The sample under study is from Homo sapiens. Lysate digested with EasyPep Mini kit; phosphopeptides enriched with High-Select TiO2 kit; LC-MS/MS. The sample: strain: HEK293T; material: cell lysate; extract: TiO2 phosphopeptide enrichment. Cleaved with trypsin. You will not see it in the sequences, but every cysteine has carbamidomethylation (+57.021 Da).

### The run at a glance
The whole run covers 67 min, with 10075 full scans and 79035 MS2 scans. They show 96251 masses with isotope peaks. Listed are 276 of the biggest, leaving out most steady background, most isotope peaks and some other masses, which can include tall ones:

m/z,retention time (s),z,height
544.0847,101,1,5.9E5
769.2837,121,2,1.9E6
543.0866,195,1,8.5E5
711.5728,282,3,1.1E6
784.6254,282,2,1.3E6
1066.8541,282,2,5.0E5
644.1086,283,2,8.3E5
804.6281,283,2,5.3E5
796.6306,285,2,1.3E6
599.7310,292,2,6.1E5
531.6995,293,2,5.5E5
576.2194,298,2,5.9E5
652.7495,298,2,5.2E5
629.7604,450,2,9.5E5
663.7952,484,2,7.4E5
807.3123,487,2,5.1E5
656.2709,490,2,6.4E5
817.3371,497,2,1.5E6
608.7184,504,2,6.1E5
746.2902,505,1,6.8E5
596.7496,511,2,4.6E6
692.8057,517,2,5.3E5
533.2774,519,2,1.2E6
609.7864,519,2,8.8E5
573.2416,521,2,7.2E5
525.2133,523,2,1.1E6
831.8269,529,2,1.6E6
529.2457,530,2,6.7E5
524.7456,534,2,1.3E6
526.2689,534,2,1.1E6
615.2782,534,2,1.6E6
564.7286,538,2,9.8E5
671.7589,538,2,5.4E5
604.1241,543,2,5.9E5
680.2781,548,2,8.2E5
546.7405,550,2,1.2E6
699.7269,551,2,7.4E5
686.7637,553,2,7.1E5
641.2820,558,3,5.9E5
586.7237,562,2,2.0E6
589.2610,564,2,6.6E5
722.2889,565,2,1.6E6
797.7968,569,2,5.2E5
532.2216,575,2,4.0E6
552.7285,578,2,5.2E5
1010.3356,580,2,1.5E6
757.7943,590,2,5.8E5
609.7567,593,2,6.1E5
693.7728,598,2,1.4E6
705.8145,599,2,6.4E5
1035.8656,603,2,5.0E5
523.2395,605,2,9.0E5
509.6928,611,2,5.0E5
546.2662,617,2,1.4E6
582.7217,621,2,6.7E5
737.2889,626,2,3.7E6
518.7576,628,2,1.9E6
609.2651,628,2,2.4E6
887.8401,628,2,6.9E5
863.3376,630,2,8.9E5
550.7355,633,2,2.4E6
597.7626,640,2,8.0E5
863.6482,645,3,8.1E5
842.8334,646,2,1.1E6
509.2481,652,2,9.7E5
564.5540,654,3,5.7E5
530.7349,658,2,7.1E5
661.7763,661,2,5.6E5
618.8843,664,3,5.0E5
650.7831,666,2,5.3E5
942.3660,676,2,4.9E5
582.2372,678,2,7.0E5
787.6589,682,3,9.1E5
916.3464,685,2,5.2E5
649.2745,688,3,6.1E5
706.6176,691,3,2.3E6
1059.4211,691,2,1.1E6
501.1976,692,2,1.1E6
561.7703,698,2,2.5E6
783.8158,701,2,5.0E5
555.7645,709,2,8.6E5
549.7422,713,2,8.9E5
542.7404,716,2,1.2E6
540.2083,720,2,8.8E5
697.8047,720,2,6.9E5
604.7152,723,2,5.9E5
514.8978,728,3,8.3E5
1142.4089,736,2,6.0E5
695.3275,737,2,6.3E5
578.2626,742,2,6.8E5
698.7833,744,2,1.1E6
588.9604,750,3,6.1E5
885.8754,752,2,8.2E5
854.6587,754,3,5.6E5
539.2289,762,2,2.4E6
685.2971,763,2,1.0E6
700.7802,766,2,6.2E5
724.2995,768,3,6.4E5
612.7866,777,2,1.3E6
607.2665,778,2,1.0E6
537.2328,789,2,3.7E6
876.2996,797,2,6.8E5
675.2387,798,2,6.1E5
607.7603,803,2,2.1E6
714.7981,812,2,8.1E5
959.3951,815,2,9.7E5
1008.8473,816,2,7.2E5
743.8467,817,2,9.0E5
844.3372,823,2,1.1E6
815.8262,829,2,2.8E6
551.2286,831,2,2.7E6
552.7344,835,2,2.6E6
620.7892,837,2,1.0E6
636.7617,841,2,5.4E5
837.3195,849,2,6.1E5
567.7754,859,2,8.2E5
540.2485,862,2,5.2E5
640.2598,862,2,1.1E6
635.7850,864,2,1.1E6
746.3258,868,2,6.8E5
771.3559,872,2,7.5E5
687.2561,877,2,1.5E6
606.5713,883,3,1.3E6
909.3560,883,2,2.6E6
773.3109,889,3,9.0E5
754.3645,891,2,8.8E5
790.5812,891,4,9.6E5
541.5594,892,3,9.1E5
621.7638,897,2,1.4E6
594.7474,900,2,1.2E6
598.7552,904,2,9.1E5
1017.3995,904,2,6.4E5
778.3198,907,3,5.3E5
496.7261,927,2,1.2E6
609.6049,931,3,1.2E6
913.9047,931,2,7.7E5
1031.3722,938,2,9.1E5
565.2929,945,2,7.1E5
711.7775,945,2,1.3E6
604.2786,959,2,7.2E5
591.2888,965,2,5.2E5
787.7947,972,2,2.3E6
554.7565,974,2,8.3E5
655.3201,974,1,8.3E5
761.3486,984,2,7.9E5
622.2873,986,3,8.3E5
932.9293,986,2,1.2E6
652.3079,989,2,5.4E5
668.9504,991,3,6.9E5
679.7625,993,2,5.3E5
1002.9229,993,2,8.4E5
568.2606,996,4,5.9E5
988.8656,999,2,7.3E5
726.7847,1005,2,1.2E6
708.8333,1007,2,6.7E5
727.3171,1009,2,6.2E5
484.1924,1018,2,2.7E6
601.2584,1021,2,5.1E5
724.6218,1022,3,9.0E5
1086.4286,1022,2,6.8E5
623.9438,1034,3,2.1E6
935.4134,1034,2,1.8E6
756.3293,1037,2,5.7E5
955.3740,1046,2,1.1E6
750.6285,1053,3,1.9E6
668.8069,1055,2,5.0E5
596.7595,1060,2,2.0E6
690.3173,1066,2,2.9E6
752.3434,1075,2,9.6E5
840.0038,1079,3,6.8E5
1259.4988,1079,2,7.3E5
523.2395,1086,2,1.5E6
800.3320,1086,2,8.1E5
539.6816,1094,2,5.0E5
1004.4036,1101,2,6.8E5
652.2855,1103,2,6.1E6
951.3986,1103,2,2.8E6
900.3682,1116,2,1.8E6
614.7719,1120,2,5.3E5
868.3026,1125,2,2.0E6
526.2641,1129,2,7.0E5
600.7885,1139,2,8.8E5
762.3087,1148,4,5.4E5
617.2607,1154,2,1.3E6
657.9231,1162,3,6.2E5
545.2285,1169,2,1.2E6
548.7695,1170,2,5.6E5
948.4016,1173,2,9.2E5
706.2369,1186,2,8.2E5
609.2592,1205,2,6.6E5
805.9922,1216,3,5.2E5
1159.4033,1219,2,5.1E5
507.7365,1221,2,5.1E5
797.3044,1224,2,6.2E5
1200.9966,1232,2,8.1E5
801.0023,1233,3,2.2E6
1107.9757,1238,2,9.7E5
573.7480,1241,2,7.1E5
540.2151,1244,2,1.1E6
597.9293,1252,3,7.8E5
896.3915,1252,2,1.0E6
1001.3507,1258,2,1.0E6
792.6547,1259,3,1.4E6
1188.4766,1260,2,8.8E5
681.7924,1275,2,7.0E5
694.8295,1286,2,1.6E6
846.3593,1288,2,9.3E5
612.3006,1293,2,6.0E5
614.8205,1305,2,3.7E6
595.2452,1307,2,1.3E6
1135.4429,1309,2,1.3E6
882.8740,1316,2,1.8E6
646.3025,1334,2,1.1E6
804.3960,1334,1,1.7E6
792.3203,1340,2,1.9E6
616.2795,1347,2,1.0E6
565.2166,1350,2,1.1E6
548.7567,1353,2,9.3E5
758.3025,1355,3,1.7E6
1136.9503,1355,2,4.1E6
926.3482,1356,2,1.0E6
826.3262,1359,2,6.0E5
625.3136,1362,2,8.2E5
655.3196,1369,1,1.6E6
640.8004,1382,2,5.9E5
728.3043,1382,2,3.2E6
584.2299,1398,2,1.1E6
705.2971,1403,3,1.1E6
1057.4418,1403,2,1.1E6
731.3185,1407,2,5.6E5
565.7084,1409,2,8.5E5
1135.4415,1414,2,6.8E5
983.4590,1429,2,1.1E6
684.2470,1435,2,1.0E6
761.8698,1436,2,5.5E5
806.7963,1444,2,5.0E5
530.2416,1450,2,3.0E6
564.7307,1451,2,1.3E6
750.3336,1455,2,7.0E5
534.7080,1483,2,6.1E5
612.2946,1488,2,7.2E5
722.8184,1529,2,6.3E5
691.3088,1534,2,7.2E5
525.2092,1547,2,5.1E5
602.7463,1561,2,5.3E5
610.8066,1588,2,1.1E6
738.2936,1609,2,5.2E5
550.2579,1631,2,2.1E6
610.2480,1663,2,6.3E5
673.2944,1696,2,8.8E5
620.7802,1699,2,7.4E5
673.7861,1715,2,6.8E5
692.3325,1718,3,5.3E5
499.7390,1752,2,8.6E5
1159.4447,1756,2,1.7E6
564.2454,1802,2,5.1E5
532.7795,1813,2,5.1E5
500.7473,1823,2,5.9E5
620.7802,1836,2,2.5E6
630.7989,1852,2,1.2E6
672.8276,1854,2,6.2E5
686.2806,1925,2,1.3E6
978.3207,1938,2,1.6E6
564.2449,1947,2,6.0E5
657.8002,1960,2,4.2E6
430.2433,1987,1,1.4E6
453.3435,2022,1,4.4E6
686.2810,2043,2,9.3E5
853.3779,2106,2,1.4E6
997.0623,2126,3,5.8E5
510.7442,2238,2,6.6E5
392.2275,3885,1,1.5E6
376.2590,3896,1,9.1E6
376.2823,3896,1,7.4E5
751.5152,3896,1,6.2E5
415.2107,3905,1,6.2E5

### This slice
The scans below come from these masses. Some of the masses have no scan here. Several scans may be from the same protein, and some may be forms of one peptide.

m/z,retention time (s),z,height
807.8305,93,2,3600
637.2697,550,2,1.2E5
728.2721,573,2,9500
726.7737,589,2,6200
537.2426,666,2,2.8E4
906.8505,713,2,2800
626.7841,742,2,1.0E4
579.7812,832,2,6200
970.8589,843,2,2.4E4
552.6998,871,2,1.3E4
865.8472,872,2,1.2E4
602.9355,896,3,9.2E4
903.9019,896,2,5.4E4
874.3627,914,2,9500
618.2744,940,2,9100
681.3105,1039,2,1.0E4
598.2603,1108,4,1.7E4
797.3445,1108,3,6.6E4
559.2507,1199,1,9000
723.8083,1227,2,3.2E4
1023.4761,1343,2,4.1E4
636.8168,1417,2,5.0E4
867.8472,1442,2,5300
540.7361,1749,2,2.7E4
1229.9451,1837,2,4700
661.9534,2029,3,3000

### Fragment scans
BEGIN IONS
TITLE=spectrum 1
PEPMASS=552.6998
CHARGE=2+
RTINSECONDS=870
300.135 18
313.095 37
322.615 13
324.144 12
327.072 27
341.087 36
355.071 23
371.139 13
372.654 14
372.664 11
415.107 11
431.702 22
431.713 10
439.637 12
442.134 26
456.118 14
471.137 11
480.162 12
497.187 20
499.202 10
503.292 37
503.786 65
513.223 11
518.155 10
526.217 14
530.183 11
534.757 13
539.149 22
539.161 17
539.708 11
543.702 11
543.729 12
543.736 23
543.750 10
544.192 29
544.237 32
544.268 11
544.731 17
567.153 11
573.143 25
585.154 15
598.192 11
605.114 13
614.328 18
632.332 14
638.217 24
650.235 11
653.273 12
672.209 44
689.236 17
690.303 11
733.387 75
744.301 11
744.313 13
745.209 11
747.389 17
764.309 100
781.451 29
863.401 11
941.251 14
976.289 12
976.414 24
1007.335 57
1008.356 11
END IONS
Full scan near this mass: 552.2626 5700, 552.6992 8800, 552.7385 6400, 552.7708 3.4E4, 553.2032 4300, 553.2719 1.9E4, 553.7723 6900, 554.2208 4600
Candidate sequences: no peptide assigned

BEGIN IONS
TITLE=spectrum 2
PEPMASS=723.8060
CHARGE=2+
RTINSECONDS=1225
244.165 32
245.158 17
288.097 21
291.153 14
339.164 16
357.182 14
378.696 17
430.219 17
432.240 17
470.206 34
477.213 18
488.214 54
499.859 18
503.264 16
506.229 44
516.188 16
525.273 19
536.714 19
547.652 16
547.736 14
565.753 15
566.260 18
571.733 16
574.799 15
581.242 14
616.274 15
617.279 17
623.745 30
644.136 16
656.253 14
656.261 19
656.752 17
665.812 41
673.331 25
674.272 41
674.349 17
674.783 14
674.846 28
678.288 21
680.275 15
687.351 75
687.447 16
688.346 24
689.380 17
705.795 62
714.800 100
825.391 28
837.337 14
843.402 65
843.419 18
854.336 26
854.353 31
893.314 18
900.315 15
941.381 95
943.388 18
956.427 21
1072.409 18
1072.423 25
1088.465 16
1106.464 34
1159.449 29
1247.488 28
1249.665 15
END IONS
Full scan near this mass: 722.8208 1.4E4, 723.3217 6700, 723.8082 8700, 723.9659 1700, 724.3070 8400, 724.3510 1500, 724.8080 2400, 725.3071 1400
Candidate sequences: {"VTSSMSS[+79.9663]PSMQPK": "98%"}
Annotated peaks: y2 (244.17) | y4 (503.26) | y6 (687.35) | y7 (854.35) | y8 (941.38) | y9 (1072.42) | y9++ (536.71) | y10 (1159.45) | y11++ (623.75) | y12++ (674.27) | b5 (506.23) | y8-H3PO4 (843.40) | b4-H2O (357.18) | b5-H2O (488.21) | precursor-H2O++ (714.80)

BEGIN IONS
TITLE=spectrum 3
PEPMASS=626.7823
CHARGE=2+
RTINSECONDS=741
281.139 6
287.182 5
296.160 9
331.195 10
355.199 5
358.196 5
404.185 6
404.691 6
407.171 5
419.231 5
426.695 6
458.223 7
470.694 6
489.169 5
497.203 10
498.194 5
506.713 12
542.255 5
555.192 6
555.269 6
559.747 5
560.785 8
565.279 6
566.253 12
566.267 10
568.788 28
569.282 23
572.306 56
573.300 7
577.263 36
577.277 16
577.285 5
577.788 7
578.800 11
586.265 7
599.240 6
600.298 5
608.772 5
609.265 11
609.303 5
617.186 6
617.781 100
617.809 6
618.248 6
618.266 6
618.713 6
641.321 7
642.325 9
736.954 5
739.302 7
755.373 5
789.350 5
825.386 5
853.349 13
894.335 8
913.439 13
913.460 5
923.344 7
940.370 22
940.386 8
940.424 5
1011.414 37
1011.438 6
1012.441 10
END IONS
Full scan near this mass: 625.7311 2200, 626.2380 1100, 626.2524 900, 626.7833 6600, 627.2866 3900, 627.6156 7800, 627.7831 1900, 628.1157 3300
Candidate sequences: {"QIASNS[+79.9663]PGSSPK": "99%"}
Annotated peaks: y3 (331.20) | y6 (572.31) | y7 (739.30) | y8 (853.35) | y9 (940.37) | y9++ (470.69) | y10 (1011.41) | y5-NH3 (458.22) | y6-NH3 (555.27) | y7-H3PO4 (641.32) | y8-H3PO4 (755.37) | y9-NH3 (923.34) | y10-H3PO4 (913.44) | y10-H2O++ (497.20) | b3-NH3 (296.16) | precursor-H3PO4++ (577.79) | precursor-H2O++ (617.78) | precursor-NH3++ (618.27)

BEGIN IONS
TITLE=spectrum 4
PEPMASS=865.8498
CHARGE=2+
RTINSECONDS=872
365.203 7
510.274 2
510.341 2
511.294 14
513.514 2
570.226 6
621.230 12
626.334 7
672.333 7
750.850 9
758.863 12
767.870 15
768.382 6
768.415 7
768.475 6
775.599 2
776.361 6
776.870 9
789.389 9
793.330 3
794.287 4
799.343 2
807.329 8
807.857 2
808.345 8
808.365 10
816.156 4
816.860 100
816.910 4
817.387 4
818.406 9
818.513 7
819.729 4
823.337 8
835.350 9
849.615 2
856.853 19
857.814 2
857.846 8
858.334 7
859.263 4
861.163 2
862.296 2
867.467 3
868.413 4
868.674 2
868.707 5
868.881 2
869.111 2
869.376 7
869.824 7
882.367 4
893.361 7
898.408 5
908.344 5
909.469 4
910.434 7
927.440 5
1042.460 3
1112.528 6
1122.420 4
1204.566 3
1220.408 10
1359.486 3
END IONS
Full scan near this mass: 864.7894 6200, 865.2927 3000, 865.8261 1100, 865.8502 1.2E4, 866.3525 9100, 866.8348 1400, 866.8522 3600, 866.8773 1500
Candidate sequences: {"RGLNS[+79.9663]QSS[+79.9663]DDHLNK": "65%", "RGLNSQS[+79.9663]S[+79.9663]DDHLNK": "20%"}
Positional isomers that this scan does not fully resolve.
Annotated peaks, assuming the first: y4 (511.29) | y7 (908.34) | b7 (823.34) | b10 (1220.41) | b5-H3PO4 (510.27) | b10-H3PO4 (1122.42) | precursor-H3PO4++ (816.86) | precursor-H2O++ (856.85)

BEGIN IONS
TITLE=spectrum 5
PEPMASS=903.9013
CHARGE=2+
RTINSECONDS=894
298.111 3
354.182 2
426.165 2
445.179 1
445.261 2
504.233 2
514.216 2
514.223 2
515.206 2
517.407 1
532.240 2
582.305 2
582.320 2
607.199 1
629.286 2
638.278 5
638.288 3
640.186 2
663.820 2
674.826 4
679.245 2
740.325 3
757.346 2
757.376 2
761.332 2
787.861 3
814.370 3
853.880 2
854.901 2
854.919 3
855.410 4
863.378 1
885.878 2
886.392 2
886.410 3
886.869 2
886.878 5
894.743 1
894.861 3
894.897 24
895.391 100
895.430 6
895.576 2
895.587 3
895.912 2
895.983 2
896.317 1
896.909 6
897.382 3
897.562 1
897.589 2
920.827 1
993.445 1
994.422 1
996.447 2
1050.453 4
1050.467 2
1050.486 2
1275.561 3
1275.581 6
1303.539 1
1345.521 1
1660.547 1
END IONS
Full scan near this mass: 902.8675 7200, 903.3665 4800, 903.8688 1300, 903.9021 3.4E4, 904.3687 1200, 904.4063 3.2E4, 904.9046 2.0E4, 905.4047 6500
Candidate sequences: {"QSTGSAPQGPAY[+79.9663]HGVNR": "90%"}
Annotated peaks: y5 (582.31) | y8 (993.45) | y9 (1050.45) | y11 (1275.56) | y11++ (638.29) | b6 (532.24) | b7 (629.29) | b8 (757.35) | b9 (814.37) | b6-H2O (514.22) | b6-NH3 (515.21) | b8-NH3 (740.33) | b13-NH3 (1345.52) | precursor-H3PO4++ (854.92) | precursor-H2O++ (894.90) | precursor-NH3++ (895.39)

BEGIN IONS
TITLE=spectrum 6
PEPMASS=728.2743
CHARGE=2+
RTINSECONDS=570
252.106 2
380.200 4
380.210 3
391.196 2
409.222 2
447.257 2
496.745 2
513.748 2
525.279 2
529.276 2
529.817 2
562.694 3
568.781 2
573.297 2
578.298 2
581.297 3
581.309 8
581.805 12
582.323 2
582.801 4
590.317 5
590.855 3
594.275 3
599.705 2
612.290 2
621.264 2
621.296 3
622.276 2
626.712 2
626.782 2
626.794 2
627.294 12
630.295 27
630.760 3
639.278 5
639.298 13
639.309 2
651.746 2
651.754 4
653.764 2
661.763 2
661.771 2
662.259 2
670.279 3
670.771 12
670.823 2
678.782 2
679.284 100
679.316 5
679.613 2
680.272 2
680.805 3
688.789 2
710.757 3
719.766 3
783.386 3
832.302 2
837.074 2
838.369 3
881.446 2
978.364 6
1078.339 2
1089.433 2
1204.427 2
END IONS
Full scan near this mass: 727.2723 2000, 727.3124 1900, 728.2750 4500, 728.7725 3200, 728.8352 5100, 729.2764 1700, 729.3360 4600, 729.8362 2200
Candidate sequences: unknown

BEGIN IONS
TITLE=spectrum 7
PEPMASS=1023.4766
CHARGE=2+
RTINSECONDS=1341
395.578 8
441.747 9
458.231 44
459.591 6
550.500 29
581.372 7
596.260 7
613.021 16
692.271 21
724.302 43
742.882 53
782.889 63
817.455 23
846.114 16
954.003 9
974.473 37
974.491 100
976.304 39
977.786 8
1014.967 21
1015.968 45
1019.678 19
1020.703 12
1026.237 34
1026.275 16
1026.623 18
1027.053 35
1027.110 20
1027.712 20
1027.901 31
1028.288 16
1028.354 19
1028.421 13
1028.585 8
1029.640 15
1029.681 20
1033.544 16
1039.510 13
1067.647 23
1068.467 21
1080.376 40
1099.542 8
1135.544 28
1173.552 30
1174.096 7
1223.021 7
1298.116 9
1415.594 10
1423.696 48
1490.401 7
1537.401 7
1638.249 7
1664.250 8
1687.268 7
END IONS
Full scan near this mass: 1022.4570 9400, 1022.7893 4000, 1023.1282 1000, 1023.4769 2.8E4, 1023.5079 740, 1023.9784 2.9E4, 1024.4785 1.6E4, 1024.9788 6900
Candidate sequences: no peptide assigned

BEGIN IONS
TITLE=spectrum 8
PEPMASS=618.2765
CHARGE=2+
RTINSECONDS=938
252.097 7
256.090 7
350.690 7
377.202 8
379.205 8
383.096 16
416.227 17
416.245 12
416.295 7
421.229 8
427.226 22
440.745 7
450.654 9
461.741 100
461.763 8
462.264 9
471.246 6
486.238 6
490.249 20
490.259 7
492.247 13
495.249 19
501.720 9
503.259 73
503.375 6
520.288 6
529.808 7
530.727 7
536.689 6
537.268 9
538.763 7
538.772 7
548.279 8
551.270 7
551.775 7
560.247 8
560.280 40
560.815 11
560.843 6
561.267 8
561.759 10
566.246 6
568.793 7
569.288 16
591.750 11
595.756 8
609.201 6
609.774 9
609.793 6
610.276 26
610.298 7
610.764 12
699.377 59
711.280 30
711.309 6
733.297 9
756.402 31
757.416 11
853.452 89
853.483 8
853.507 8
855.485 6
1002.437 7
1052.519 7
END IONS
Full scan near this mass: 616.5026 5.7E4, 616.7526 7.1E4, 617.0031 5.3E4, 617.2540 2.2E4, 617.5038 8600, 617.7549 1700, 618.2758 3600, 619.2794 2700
Candidate sequences: {"NTS[+79.9663]PGPVSSPGR": "95%", "NT[+79.9663]SPGPVSSPGR": "5%"}
Positional isomers that this scan does not fully resolve.
Annotated peaks, assuming the first: y4 (416.23) | y5 (503.26) | y7 (699.38) | y8 (756.40) | y9 (853.45) | y9++ (427.23) | b3 (383.10) | b7 (733.30) | y5-NH3 (486.24) | y10-H2O (1002.44) | y10-H3PO4++ (461.74) | y10-H2O++ (501.72) | precursor-H3PO4++ (569.29)

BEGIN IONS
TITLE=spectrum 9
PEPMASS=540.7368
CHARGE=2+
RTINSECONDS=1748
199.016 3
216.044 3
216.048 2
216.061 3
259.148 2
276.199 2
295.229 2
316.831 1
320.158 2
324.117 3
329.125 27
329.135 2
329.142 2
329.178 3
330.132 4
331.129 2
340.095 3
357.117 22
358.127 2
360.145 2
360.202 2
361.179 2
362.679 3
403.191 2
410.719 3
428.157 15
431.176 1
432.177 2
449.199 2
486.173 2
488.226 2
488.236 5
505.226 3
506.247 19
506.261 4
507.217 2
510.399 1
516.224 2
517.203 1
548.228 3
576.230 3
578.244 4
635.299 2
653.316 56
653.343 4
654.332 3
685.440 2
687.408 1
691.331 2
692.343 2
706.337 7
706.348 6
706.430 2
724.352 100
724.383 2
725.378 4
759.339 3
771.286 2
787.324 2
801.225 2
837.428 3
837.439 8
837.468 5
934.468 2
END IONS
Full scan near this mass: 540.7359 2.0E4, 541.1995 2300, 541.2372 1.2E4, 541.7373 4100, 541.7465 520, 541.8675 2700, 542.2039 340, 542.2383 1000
Candidate sequences: {"Y[+79.9663]LAFTEEK": "99%"}
Annotated peaks: y4 (506.25) | y5 (653.32) | y6 (724.35) | y6++ (362.68) | y7 (837.44) | b2 (357.12) | b3 (428.16) | y4-H2O (488.24) | y5-H2O (635.30) | y6-H2O (706.34) | a1 (216.04) | a2 (329.13) | AFT internal (320.16)

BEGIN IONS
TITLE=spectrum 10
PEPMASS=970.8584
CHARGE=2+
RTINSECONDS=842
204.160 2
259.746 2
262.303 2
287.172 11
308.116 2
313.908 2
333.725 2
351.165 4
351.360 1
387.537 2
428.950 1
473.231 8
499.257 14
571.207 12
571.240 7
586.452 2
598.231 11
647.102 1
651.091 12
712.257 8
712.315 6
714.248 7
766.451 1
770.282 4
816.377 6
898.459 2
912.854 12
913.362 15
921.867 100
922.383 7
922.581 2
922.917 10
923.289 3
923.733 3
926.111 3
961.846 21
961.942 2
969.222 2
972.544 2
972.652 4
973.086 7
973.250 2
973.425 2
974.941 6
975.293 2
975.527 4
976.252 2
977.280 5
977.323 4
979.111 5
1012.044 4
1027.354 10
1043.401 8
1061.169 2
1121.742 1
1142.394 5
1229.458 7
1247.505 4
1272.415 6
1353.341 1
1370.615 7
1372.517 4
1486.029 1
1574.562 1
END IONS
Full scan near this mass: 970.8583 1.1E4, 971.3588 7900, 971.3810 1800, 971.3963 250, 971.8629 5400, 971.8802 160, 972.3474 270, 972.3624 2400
Candidate sequences: {"SKAT[+79.9663]EDGEEDEVS[+79.9663]AGEK": "50%", "S[+79.9663]KATEDGEEDEVS[+79.9663]AGEK": "35%"}
Positional isomers that this scan does not fully resolve.
Annotated peaks, assuming the first: y5 (571.21) | y9 (1043.40) | y11 (1229.46) | b3 (287.17) | b6 (712.26) | b9 (1027.35) | b10 (1142.39) | y5-H3PO4 (473.23) | y8-H3PO4 (816.38) | b5-H3PO4 (499.26) | precursor-H3PO4++ (921.87) | precursor-H2O++ (961.85)

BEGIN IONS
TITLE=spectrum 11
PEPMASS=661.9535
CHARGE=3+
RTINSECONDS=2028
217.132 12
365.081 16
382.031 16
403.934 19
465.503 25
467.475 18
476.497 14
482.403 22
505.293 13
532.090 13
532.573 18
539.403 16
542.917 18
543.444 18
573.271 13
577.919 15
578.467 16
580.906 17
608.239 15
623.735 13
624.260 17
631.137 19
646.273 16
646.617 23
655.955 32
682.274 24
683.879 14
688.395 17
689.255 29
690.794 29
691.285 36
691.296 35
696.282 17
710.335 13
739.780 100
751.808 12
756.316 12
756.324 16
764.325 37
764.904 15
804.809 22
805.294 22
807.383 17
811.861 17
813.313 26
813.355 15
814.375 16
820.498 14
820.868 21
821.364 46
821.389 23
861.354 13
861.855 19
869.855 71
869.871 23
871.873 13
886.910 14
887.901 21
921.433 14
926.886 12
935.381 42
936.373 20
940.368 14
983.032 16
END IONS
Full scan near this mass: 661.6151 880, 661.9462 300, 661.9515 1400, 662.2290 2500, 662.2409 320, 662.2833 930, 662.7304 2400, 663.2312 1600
Candidate sequences: {"IMLFTNEDNPHGNDS[+79.9663]AK at M+1": "90%"}
Annotated peaks: y12++ (689.26) | y13++ (739.78) | y14++ (813.31) | y15++ (869.86) | y16++ (935.38) | y13-H3PO4++ (690.79) | y14-H3PO4++ (764.33) | y15-H3PO4++ (820.87) | b16-H3PO4++ (869.87) | y13-H3PO4++ iso1 (691.30) | y15-H3PO4++ iso1 (821.36)

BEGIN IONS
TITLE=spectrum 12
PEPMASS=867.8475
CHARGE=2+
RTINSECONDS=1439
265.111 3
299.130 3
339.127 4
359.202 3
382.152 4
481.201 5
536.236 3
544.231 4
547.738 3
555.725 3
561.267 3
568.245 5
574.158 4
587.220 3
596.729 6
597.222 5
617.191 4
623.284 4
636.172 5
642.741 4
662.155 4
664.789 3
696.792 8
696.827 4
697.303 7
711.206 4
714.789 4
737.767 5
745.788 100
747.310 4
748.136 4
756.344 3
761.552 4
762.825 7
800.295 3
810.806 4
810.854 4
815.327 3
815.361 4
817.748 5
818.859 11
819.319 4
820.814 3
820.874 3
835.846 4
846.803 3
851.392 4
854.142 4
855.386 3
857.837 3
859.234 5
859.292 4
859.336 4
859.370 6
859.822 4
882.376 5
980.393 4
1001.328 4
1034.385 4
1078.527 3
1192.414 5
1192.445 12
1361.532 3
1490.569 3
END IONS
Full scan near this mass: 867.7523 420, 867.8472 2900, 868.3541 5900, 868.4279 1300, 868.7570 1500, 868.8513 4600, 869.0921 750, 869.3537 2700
Candidate sequences: {"LMPSNPDS[+79.9663]GM[+15.9949]YSPSR": "30%", "LMPSNPDSGM[+15.9949]YS[+79.9663]PSR": "20%"}
Positional isomers that this scan does not fully resolve.
Annotated peaks, assuming the first: y3 (359.20) | y6 (756.34) | y10 (1192.45) | y10++ (596.73) | y13 (1490.57) | y13++ (745.79) | y8-H3PO4 (882.38) | y10-H3PO4++ (547.74) | y13-H3PO4++ (696.79) | b6-NH3 (623.28) | precursor-H3PO4++ (818.86) | precursor-NH3++ (859.34)

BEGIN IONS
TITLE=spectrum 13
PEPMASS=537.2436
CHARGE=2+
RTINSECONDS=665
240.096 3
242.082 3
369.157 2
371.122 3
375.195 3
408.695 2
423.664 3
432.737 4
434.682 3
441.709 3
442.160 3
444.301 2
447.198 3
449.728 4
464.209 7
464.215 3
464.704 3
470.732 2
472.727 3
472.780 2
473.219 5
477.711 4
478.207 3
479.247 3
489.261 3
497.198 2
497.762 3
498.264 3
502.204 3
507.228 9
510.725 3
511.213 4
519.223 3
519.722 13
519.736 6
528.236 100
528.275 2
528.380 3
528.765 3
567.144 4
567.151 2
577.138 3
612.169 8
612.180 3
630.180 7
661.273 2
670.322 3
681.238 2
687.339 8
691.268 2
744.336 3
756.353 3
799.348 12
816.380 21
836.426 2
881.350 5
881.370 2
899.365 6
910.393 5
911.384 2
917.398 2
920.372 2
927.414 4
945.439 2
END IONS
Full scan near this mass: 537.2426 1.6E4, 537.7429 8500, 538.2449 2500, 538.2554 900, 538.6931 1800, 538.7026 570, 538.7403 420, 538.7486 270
Candidate sequences: {"EQEY[+79.9663]IRR": "99%"}
Annotated peaks: y3 (444.30) | y4 (687.34) | y5 (816.38) | y5++ (408.70) | y6++ (472.73) | b4 (630.18) | b6 (899.37) | y5-NH3 (799.35) | y6-NH3 (927.41) | y6-NH3++ (464.21) | b2-H2O (240.10) | b4-H2O (612.17) | b6-H2O (881.35) | precursor-H2O++ (528.24)

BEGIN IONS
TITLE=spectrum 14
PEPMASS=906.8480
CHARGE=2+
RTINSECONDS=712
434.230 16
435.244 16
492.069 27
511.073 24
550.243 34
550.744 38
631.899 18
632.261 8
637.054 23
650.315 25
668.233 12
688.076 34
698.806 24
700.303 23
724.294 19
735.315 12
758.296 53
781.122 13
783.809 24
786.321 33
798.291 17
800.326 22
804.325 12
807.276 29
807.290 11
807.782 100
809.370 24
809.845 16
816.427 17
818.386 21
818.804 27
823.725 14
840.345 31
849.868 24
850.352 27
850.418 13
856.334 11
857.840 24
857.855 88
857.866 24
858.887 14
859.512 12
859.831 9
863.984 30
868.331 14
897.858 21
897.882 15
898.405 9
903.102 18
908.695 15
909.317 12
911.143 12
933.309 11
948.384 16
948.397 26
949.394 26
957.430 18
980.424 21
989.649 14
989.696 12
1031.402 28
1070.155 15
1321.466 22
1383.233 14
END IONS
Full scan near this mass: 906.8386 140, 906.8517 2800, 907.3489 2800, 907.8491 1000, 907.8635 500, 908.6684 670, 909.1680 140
Candidate sequences: {"AKPPSSS[+79.9663]S[+79.9663]TCTDSATR": "30%", "AKPPS[+79.9663]SSS[+79.9663]TCTDSATR": "20%", "AKPPSS[+79.9663]SS[+79.9663]TCTDSATR": "10%", "AKPPSSS[+79.9663]ST[+79.9663]CTDSATR": "5%"}
Positional isomers that this scan does not fully resolve.
Annotated peaks, assuming the first: y4 (434.23) | y6 (650.32) | y14++ (807.28) | b7 (735.32) | y9-H3PO4 (980.42) | y12-H3PO4 (1321.47) | y14-H3PO4++ (758.30) | y14-H2O++ (798.29) | b8-H3PO4 (804.33) | precursor-H3PO4++ (857.86) | precursor-H2O++ (897.86)

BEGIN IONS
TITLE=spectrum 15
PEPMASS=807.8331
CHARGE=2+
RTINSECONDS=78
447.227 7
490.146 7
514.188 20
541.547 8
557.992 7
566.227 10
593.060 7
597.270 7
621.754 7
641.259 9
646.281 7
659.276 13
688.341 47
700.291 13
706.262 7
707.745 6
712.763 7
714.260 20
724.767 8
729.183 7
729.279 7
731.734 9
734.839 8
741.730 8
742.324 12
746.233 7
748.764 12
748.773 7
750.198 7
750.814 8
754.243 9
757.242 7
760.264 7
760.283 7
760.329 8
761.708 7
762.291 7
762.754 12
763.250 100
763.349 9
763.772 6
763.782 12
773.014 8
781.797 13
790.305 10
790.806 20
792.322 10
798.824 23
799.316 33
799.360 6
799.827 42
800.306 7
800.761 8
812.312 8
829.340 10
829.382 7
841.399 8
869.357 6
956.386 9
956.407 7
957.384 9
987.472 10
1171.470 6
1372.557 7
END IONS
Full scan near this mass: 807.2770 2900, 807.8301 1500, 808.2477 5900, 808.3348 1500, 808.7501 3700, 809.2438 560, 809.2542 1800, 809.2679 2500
Candidate sequences: {"QNSNSQST[+79.9663]PGSSGQR": "90%"}
Annotated peaks: y4 (447.23) | y7 (688.34) | y8 (869.36) | y9 (956.39) | y11 (1171.47) | y13 (1372.56) | b6 (659.28) | b5-NH3 (514.19) | b6-H2O (641.26) | b7-NH3 (729.28) | b8-H3PO4 (829.34) | precursor-H2O++ (798.82) | precursor-NH3++ (799.32) | y9 iso1 (957.38)

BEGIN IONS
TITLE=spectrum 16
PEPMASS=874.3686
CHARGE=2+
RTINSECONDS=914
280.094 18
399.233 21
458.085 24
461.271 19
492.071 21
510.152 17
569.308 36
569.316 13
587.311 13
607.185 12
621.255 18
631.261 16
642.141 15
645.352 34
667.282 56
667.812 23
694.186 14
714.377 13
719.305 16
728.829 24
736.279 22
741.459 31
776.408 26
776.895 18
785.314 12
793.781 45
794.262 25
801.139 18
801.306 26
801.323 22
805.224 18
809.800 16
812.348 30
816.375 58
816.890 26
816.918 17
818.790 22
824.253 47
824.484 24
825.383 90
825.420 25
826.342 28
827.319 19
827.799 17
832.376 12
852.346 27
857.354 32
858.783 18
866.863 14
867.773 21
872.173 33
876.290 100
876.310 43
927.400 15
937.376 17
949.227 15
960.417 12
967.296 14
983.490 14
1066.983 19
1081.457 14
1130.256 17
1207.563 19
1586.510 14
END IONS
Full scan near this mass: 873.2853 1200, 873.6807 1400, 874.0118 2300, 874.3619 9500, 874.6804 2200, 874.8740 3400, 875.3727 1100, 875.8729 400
Candidate sequences: {"LREST[+79.9663]PGDS[+79.9663]PSTVNK": "70%", "LRES[+79.9663]TPGDS[+79.9663]PSTVNK": "25%"}
Positional isomers that this scan does not fully resolve.
Annotated peaks, assuming the first: y4 (461.27) | y6 (645.35) | y7 (812.35) | y8 (927.40) | y10 (1081.46) | b3 (399.23) | b5 (667.28) | b14++ (801.32) | y7-H3PO4 (714.38) | y10-H3PO4 (983.49) | b5-H3PO4 (569.31) | precursor-H3PO4++ (825.38)

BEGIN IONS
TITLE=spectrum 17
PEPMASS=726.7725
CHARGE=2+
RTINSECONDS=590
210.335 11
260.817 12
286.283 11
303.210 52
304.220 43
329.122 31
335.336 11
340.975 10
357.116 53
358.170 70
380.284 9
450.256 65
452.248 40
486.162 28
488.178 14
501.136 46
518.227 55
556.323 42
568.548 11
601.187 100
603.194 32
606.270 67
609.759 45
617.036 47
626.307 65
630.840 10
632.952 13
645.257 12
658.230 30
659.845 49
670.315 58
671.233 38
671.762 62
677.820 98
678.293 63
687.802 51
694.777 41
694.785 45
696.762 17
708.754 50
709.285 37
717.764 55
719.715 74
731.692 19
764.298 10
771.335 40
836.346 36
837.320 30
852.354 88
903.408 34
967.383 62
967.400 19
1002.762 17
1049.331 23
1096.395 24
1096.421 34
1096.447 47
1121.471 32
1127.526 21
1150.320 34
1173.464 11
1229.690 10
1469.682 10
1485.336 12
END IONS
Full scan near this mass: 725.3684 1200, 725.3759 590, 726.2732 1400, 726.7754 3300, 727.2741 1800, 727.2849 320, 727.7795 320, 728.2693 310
Candidate sequences: {"IY[+79.9663]EDGDDDM[+15.9949]KR": "99%"}
Annotated peaks: y2 (303.21) | y3 (450.26) | y7 (852.35) | y8 (967.38) | y9 (1096.42) | b2 (357.12) | b3 (486.16) | b4 (601.19) | b9 (1150.32) | a2 (329.12) | precursor-H2O++ (717.76)

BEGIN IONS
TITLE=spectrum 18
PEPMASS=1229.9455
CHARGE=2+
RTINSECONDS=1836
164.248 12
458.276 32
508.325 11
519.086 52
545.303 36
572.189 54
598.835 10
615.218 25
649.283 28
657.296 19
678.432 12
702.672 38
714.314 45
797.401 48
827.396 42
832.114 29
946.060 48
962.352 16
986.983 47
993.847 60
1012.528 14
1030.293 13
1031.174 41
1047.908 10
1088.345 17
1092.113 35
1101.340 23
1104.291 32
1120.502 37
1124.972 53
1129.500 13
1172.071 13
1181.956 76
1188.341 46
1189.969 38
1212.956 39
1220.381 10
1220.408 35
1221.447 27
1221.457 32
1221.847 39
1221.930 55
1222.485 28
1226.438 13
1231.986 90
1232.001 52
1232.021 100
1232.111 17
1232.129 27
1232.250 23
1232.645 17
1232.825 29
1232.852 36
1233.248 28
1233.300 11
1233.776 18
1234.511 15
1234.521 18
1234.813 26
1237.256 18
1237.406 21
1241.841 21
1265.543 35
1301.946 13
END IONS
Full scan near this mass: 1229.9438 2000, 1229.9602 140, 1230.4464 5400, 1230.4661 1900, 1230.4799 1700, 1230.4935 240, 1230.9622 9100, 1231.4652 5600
Candidate sequences: {"FYCDY[+79.9663]CDTY[+79.9663]LTHDSPSVR": "45%", "FY[+79.9663]CDYCDTY[+79.9663]LTHDSPSVR": "5%"}
Positional isomers that this scan does not fully resolve.
Annotated peaks, assuming the first: y4 (458.28) | y5 (545.30) | y7 (797.40) | b7 (1104.29) | precursor-NH3++ (1221.45)

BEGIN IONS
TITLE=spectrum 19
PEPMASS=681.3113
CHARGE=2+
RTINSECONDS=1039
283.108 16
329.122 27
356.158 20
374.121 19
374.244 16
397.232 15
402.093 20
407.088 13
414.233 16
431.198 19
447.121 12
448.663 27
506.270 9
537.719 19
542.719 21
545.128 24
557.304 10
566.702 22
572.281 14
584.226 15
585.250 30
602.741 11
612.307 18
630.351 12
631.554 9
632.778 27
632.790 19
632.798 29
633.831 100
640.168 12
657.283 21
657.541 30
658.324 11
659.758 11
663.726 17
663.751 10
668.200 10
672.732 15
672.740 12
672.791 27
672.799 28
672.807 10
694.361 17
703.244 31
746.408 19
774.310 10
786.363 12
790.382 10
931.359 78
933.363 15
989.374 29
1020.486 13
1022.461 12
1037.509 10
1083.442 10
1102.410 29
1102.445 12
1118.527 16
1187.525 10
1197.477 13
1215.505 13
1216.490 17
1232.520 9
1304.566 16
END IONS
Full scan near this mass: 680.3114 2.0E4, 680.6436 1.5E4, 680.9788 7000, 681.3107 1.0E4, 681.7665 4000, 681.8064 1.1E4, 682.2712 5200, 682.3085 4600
Candidate sequences: {"RSY[+79.9663]ESVEGNIK": "98%"}
Annotated peaks: y3 (374.24) | y7 (746.41) | b5 (703.24) | b7 (931.36) | b9 (1102.41) | b10 (1215.51) | y4-NH3 (414.23) | b9-H2O++ (542.72) | b10-H2O (1197.48) | precursor-NH3++ (672.80)

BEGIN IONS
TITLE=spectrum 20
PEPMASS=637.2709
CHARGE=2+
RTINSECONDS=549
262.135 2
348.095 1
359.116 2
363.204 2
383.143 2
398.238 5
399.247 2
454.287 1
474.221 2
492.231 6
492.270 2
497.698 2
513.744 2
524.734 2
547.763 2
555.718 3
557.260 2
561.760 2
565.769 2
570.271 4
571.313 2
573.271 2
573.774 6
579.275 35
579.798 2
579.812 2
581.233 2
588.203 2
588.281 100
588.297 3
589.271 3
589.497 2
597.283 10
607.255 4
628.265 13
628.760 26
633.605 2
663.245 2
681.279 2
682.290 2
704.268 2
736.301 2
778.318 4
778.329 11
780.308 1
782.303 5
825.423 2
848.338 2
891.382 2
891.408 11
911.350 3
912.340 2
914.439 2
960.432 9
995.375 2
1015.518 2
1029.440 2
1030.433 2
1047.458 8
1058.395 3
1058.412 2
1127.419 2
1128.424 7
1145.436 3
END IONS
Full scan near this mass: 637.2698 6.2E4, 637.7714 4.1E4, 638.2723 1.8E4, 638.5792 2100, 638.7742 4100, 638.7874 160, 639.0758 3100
Candidate sequences: {"KSS[+79.9663]LGNDETDK": "90%", "KS[+79.9663]SLGNDETDK": "5%"}
Positional isomers that this scan does not fully resolve.
Annotated peaks, assuming the first: y2 (262.14) | y4 (492.23) | y5 (607.26) | y7 (778.32) | y8 (891.41) | y9 (1058.41) | y10 (1145.44) | b7 (782.30) | b8 (911.35) | b10 (1127.42) | y4-H2O (474.22) | y6-NH3 (704.27) | y9-H3PO4 (960.43) | y10-H3PO4 (1047.46) | y10-NH3 (1128.42) | b4-H3PO4 (398.24) | b7-NH3++ (383.14) | b9-H3PO4 (914.44) | b9-NH3 (995.38) | b9-H2O++ (497.70) | b10-H3PO4 (1029.44) | precursor-H3PO4++ (588.28) | precursor-H2O++ (628.27) | precursor-NH3++ (628.76)

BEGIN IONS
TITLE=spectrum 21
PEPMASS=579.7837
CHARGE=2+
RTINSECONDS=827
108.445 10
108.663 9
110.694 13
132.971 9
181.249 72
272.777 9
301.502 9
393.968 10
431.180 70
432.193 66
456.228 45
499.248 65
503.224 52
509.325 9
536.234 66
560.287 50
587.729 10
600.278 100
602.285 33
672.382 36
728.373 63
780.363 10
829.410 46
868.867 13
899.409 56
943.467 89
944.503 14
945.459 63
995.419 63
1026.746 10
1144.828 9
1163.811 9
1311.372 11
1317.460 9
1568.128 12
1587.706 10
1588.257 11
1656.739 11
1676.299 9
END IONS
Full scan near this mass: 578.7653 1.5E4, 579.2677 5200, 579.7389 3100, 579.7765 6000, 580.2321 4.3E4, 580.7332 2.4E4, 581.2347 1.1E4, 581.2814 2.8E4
Candidate sequences: {"SQNTKPY[+79.9663]LK": "99%"}
Annotated peaks: y3 (503.22) | y4 (600.28) | y5 (728.37) | y6 (829.41) | y7 (943.47) | b8-NH3 (995.42)

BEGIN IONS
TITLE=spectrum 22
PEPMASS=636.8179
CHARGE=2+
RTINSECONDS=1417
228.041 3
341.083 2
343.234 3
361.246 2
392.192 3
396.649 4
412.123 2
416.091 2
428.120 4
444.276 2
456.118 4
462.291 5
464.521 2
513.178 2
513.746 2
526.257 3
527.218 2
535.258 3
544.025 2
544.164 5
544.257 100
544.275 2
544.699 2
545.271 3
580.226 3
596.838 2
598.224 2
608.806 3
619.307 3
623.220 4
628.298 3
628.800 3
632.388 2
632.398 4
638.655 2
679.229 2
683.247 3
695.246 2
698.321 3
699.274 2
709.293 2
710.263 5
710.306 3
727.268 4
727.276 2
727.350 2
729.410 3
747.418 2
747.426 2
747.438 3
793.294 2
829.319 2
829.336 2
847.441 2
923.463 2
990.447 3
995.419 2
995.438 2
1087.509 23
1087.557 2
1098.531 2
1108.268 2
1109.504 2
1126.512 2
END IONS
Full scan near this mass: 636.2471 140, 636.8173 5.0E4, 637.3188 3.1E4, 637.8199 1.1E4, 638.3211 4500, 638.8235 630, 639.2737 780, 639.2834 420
Candidate sequences: {"GKPY[+79.9663]DGITTIK": "99%"}
Annotated peaks: y3 (361.25) | y4 (462.29) | y6 (632.40) | y7 (747.43) | y8 (990.45) | y9 (1087.51) | y9++ (544.26) | b10 (1126.51) | y3-H2O (343.23) | y7-H2O (729.41) | y9-H2O++ (535.26) | b5-H2O (623.22) | b9-H2O (995.42) | a10 (1098.53) | precursor-NH3++ (628.30) | PY[+79.9663]D internal (456.12) | PY[+79.9663]DGIT internal (727.27) | precursor-NH3++ iso1 (628.80)

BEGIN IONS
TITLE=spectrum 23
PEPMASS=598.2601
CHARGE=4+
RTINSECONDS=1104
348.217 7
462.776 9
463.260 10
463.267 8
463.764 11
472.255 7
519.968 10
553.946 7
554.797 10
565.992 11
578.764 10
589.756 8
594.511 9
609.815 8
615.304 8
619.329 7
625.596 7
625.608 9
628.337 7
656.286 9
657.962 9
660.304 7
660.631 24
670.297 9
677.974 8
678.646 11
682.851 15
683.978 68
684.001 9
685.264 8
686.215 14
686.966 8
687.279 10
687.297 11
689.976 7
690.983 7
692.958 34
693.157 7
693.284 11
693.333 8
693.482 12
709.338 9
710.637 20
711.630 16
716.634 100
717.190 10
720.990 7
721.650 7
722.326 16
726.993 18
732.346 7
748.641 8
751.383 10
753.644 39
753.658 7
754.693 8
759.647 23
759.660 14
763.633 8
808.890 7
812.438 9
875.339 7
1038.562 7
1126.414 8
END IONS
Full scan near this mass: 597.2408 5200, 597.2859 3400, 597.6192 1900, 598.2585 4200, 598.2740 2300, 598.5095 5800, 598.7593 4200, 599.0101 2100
Candidate sequences: {"LEASDCDHQQNS[+79.9663]PTLERPGR": "90%"}
Annotated peaks: y8++ (463.27) | y15+++ (625.61) | y17+++ (692.96) | y17++++ (519.97) | y18+++ (716.63) | y19+++ (759.65) | y10-H3PO4++ (554.80) | y12-H3PO4++ (682.85) | y13-H3PO4++ (751.38) | y14-H3PO4++ (808.89)

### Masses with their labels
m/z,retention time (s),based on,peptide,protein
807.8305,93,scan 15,QNSNSQST[+79.9663]PGSSGQR,POM121 (or a close relative)
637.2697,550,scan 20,KSS[+79.9663]LGNDETDK (site uncertain),COBL
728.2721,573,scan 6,unassigned,-
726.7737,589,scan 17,IY[+79.9663]EDGDDDM[+15.9949]KR,CACYBP
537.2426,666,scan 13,EQEY[+79.9663]IRR,MAP4K4 (or a close relative)
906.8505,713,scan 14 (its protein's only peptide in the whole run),AKPPSSS[+79.9663]S[+79.9663]TCTDSATR (only a guess),"DTNBP1, if the peptide is right (rests on one peptide)"
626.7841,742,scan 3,QIASNS[+79.9663]PGSSPK,TANC1
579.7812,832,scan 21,SQNTKPY[+79.9663]LK,CKAP2L
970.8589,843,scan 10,SKAT[+79.9663]EDGEEDEVS[+79.9663]AGEK (site uncertain),FANCD2
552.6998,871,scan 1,unassigned,-
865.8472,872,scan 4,RGLNS[+79.9663]QSS[+79.9663]DDHLNK (site uncertain),POM121 (or a close relative)
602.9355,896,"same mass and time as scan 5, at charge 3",QSTGSAPQGPAY[+79.9663]HGVNR,ARID1A
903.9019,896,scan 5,QSTGSAPQGPAY[+79.9663]HGVNR,ARID1A
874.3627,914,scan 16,LREST[+79.9663]PGDS[+79.9663]PSTVNK (site uncertain),UBAP2
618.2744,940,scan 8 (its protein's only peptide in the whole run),NTS[+79.9663]PGPVSSPGR (site uncertain),PRR36 (rests on one peptide)
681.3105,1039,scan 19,RSY[+79.9663]ESVEGNIK,NCOR1
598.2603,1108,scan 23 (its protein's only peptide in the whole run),LEASDCDHQQNS[+79.9663]PTLERPGR,NMNAT1 (rests on one peptide)
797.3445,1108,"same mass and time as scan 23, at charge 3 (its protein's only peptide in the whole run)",LEASDCDHQQNS[+79.9663]PTLERPGR,NMNAT1 (rests on one peptide)
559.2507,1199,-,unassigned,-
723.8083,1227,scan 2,VTSSMSS[+79.9663]PSMQPK,PPFIA1
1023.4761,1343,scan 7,unassigned,-
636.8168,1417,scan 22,GKPY[+79.9663]DGITTIK,NCOR1
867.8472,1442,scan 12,LMPSNPDS[+79.9663]GM[+15.9949]YSPSR (only a guess),"ARID1A, if the peptide is right"
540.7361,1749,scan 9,Y[+79.9663]LAFTEEK,ARID1A
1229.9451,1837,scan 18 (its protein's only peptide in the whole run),FYCDY[+79.9663]CDTY[+79.9663]LTHDSPSVR (only a guess),"SNRPC, if the peptide is right (rests on one peptide)"
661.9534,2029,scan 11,IMLFTNEDNPHGNDS[+79.9663]AK at M+1,XRCC6

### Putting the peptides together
- Scans 4 and 15: 2 peptides of Nuclear envelope pore membrane protein POM 121 (POM121, Q96HA1). These scans cover residues 374-387 and 490-504 of its 1249 residues. Each could also come from a close relative.
- Scans 5 and 9: 2 peptides of AT-rich interactive domain-containing protein 1A (ARID1A, O14497). These scans cover residues 1027-1034 and 1512-1528 of its 2285 residues. Scan 12 may belong here too.
- Scans 19 and 22: 2 peptides of Nuclear receptor corepressor 1 (NCOR1, O75376). These scans cover residues 1245-1255 and 1335-1345 of its 2440 residues.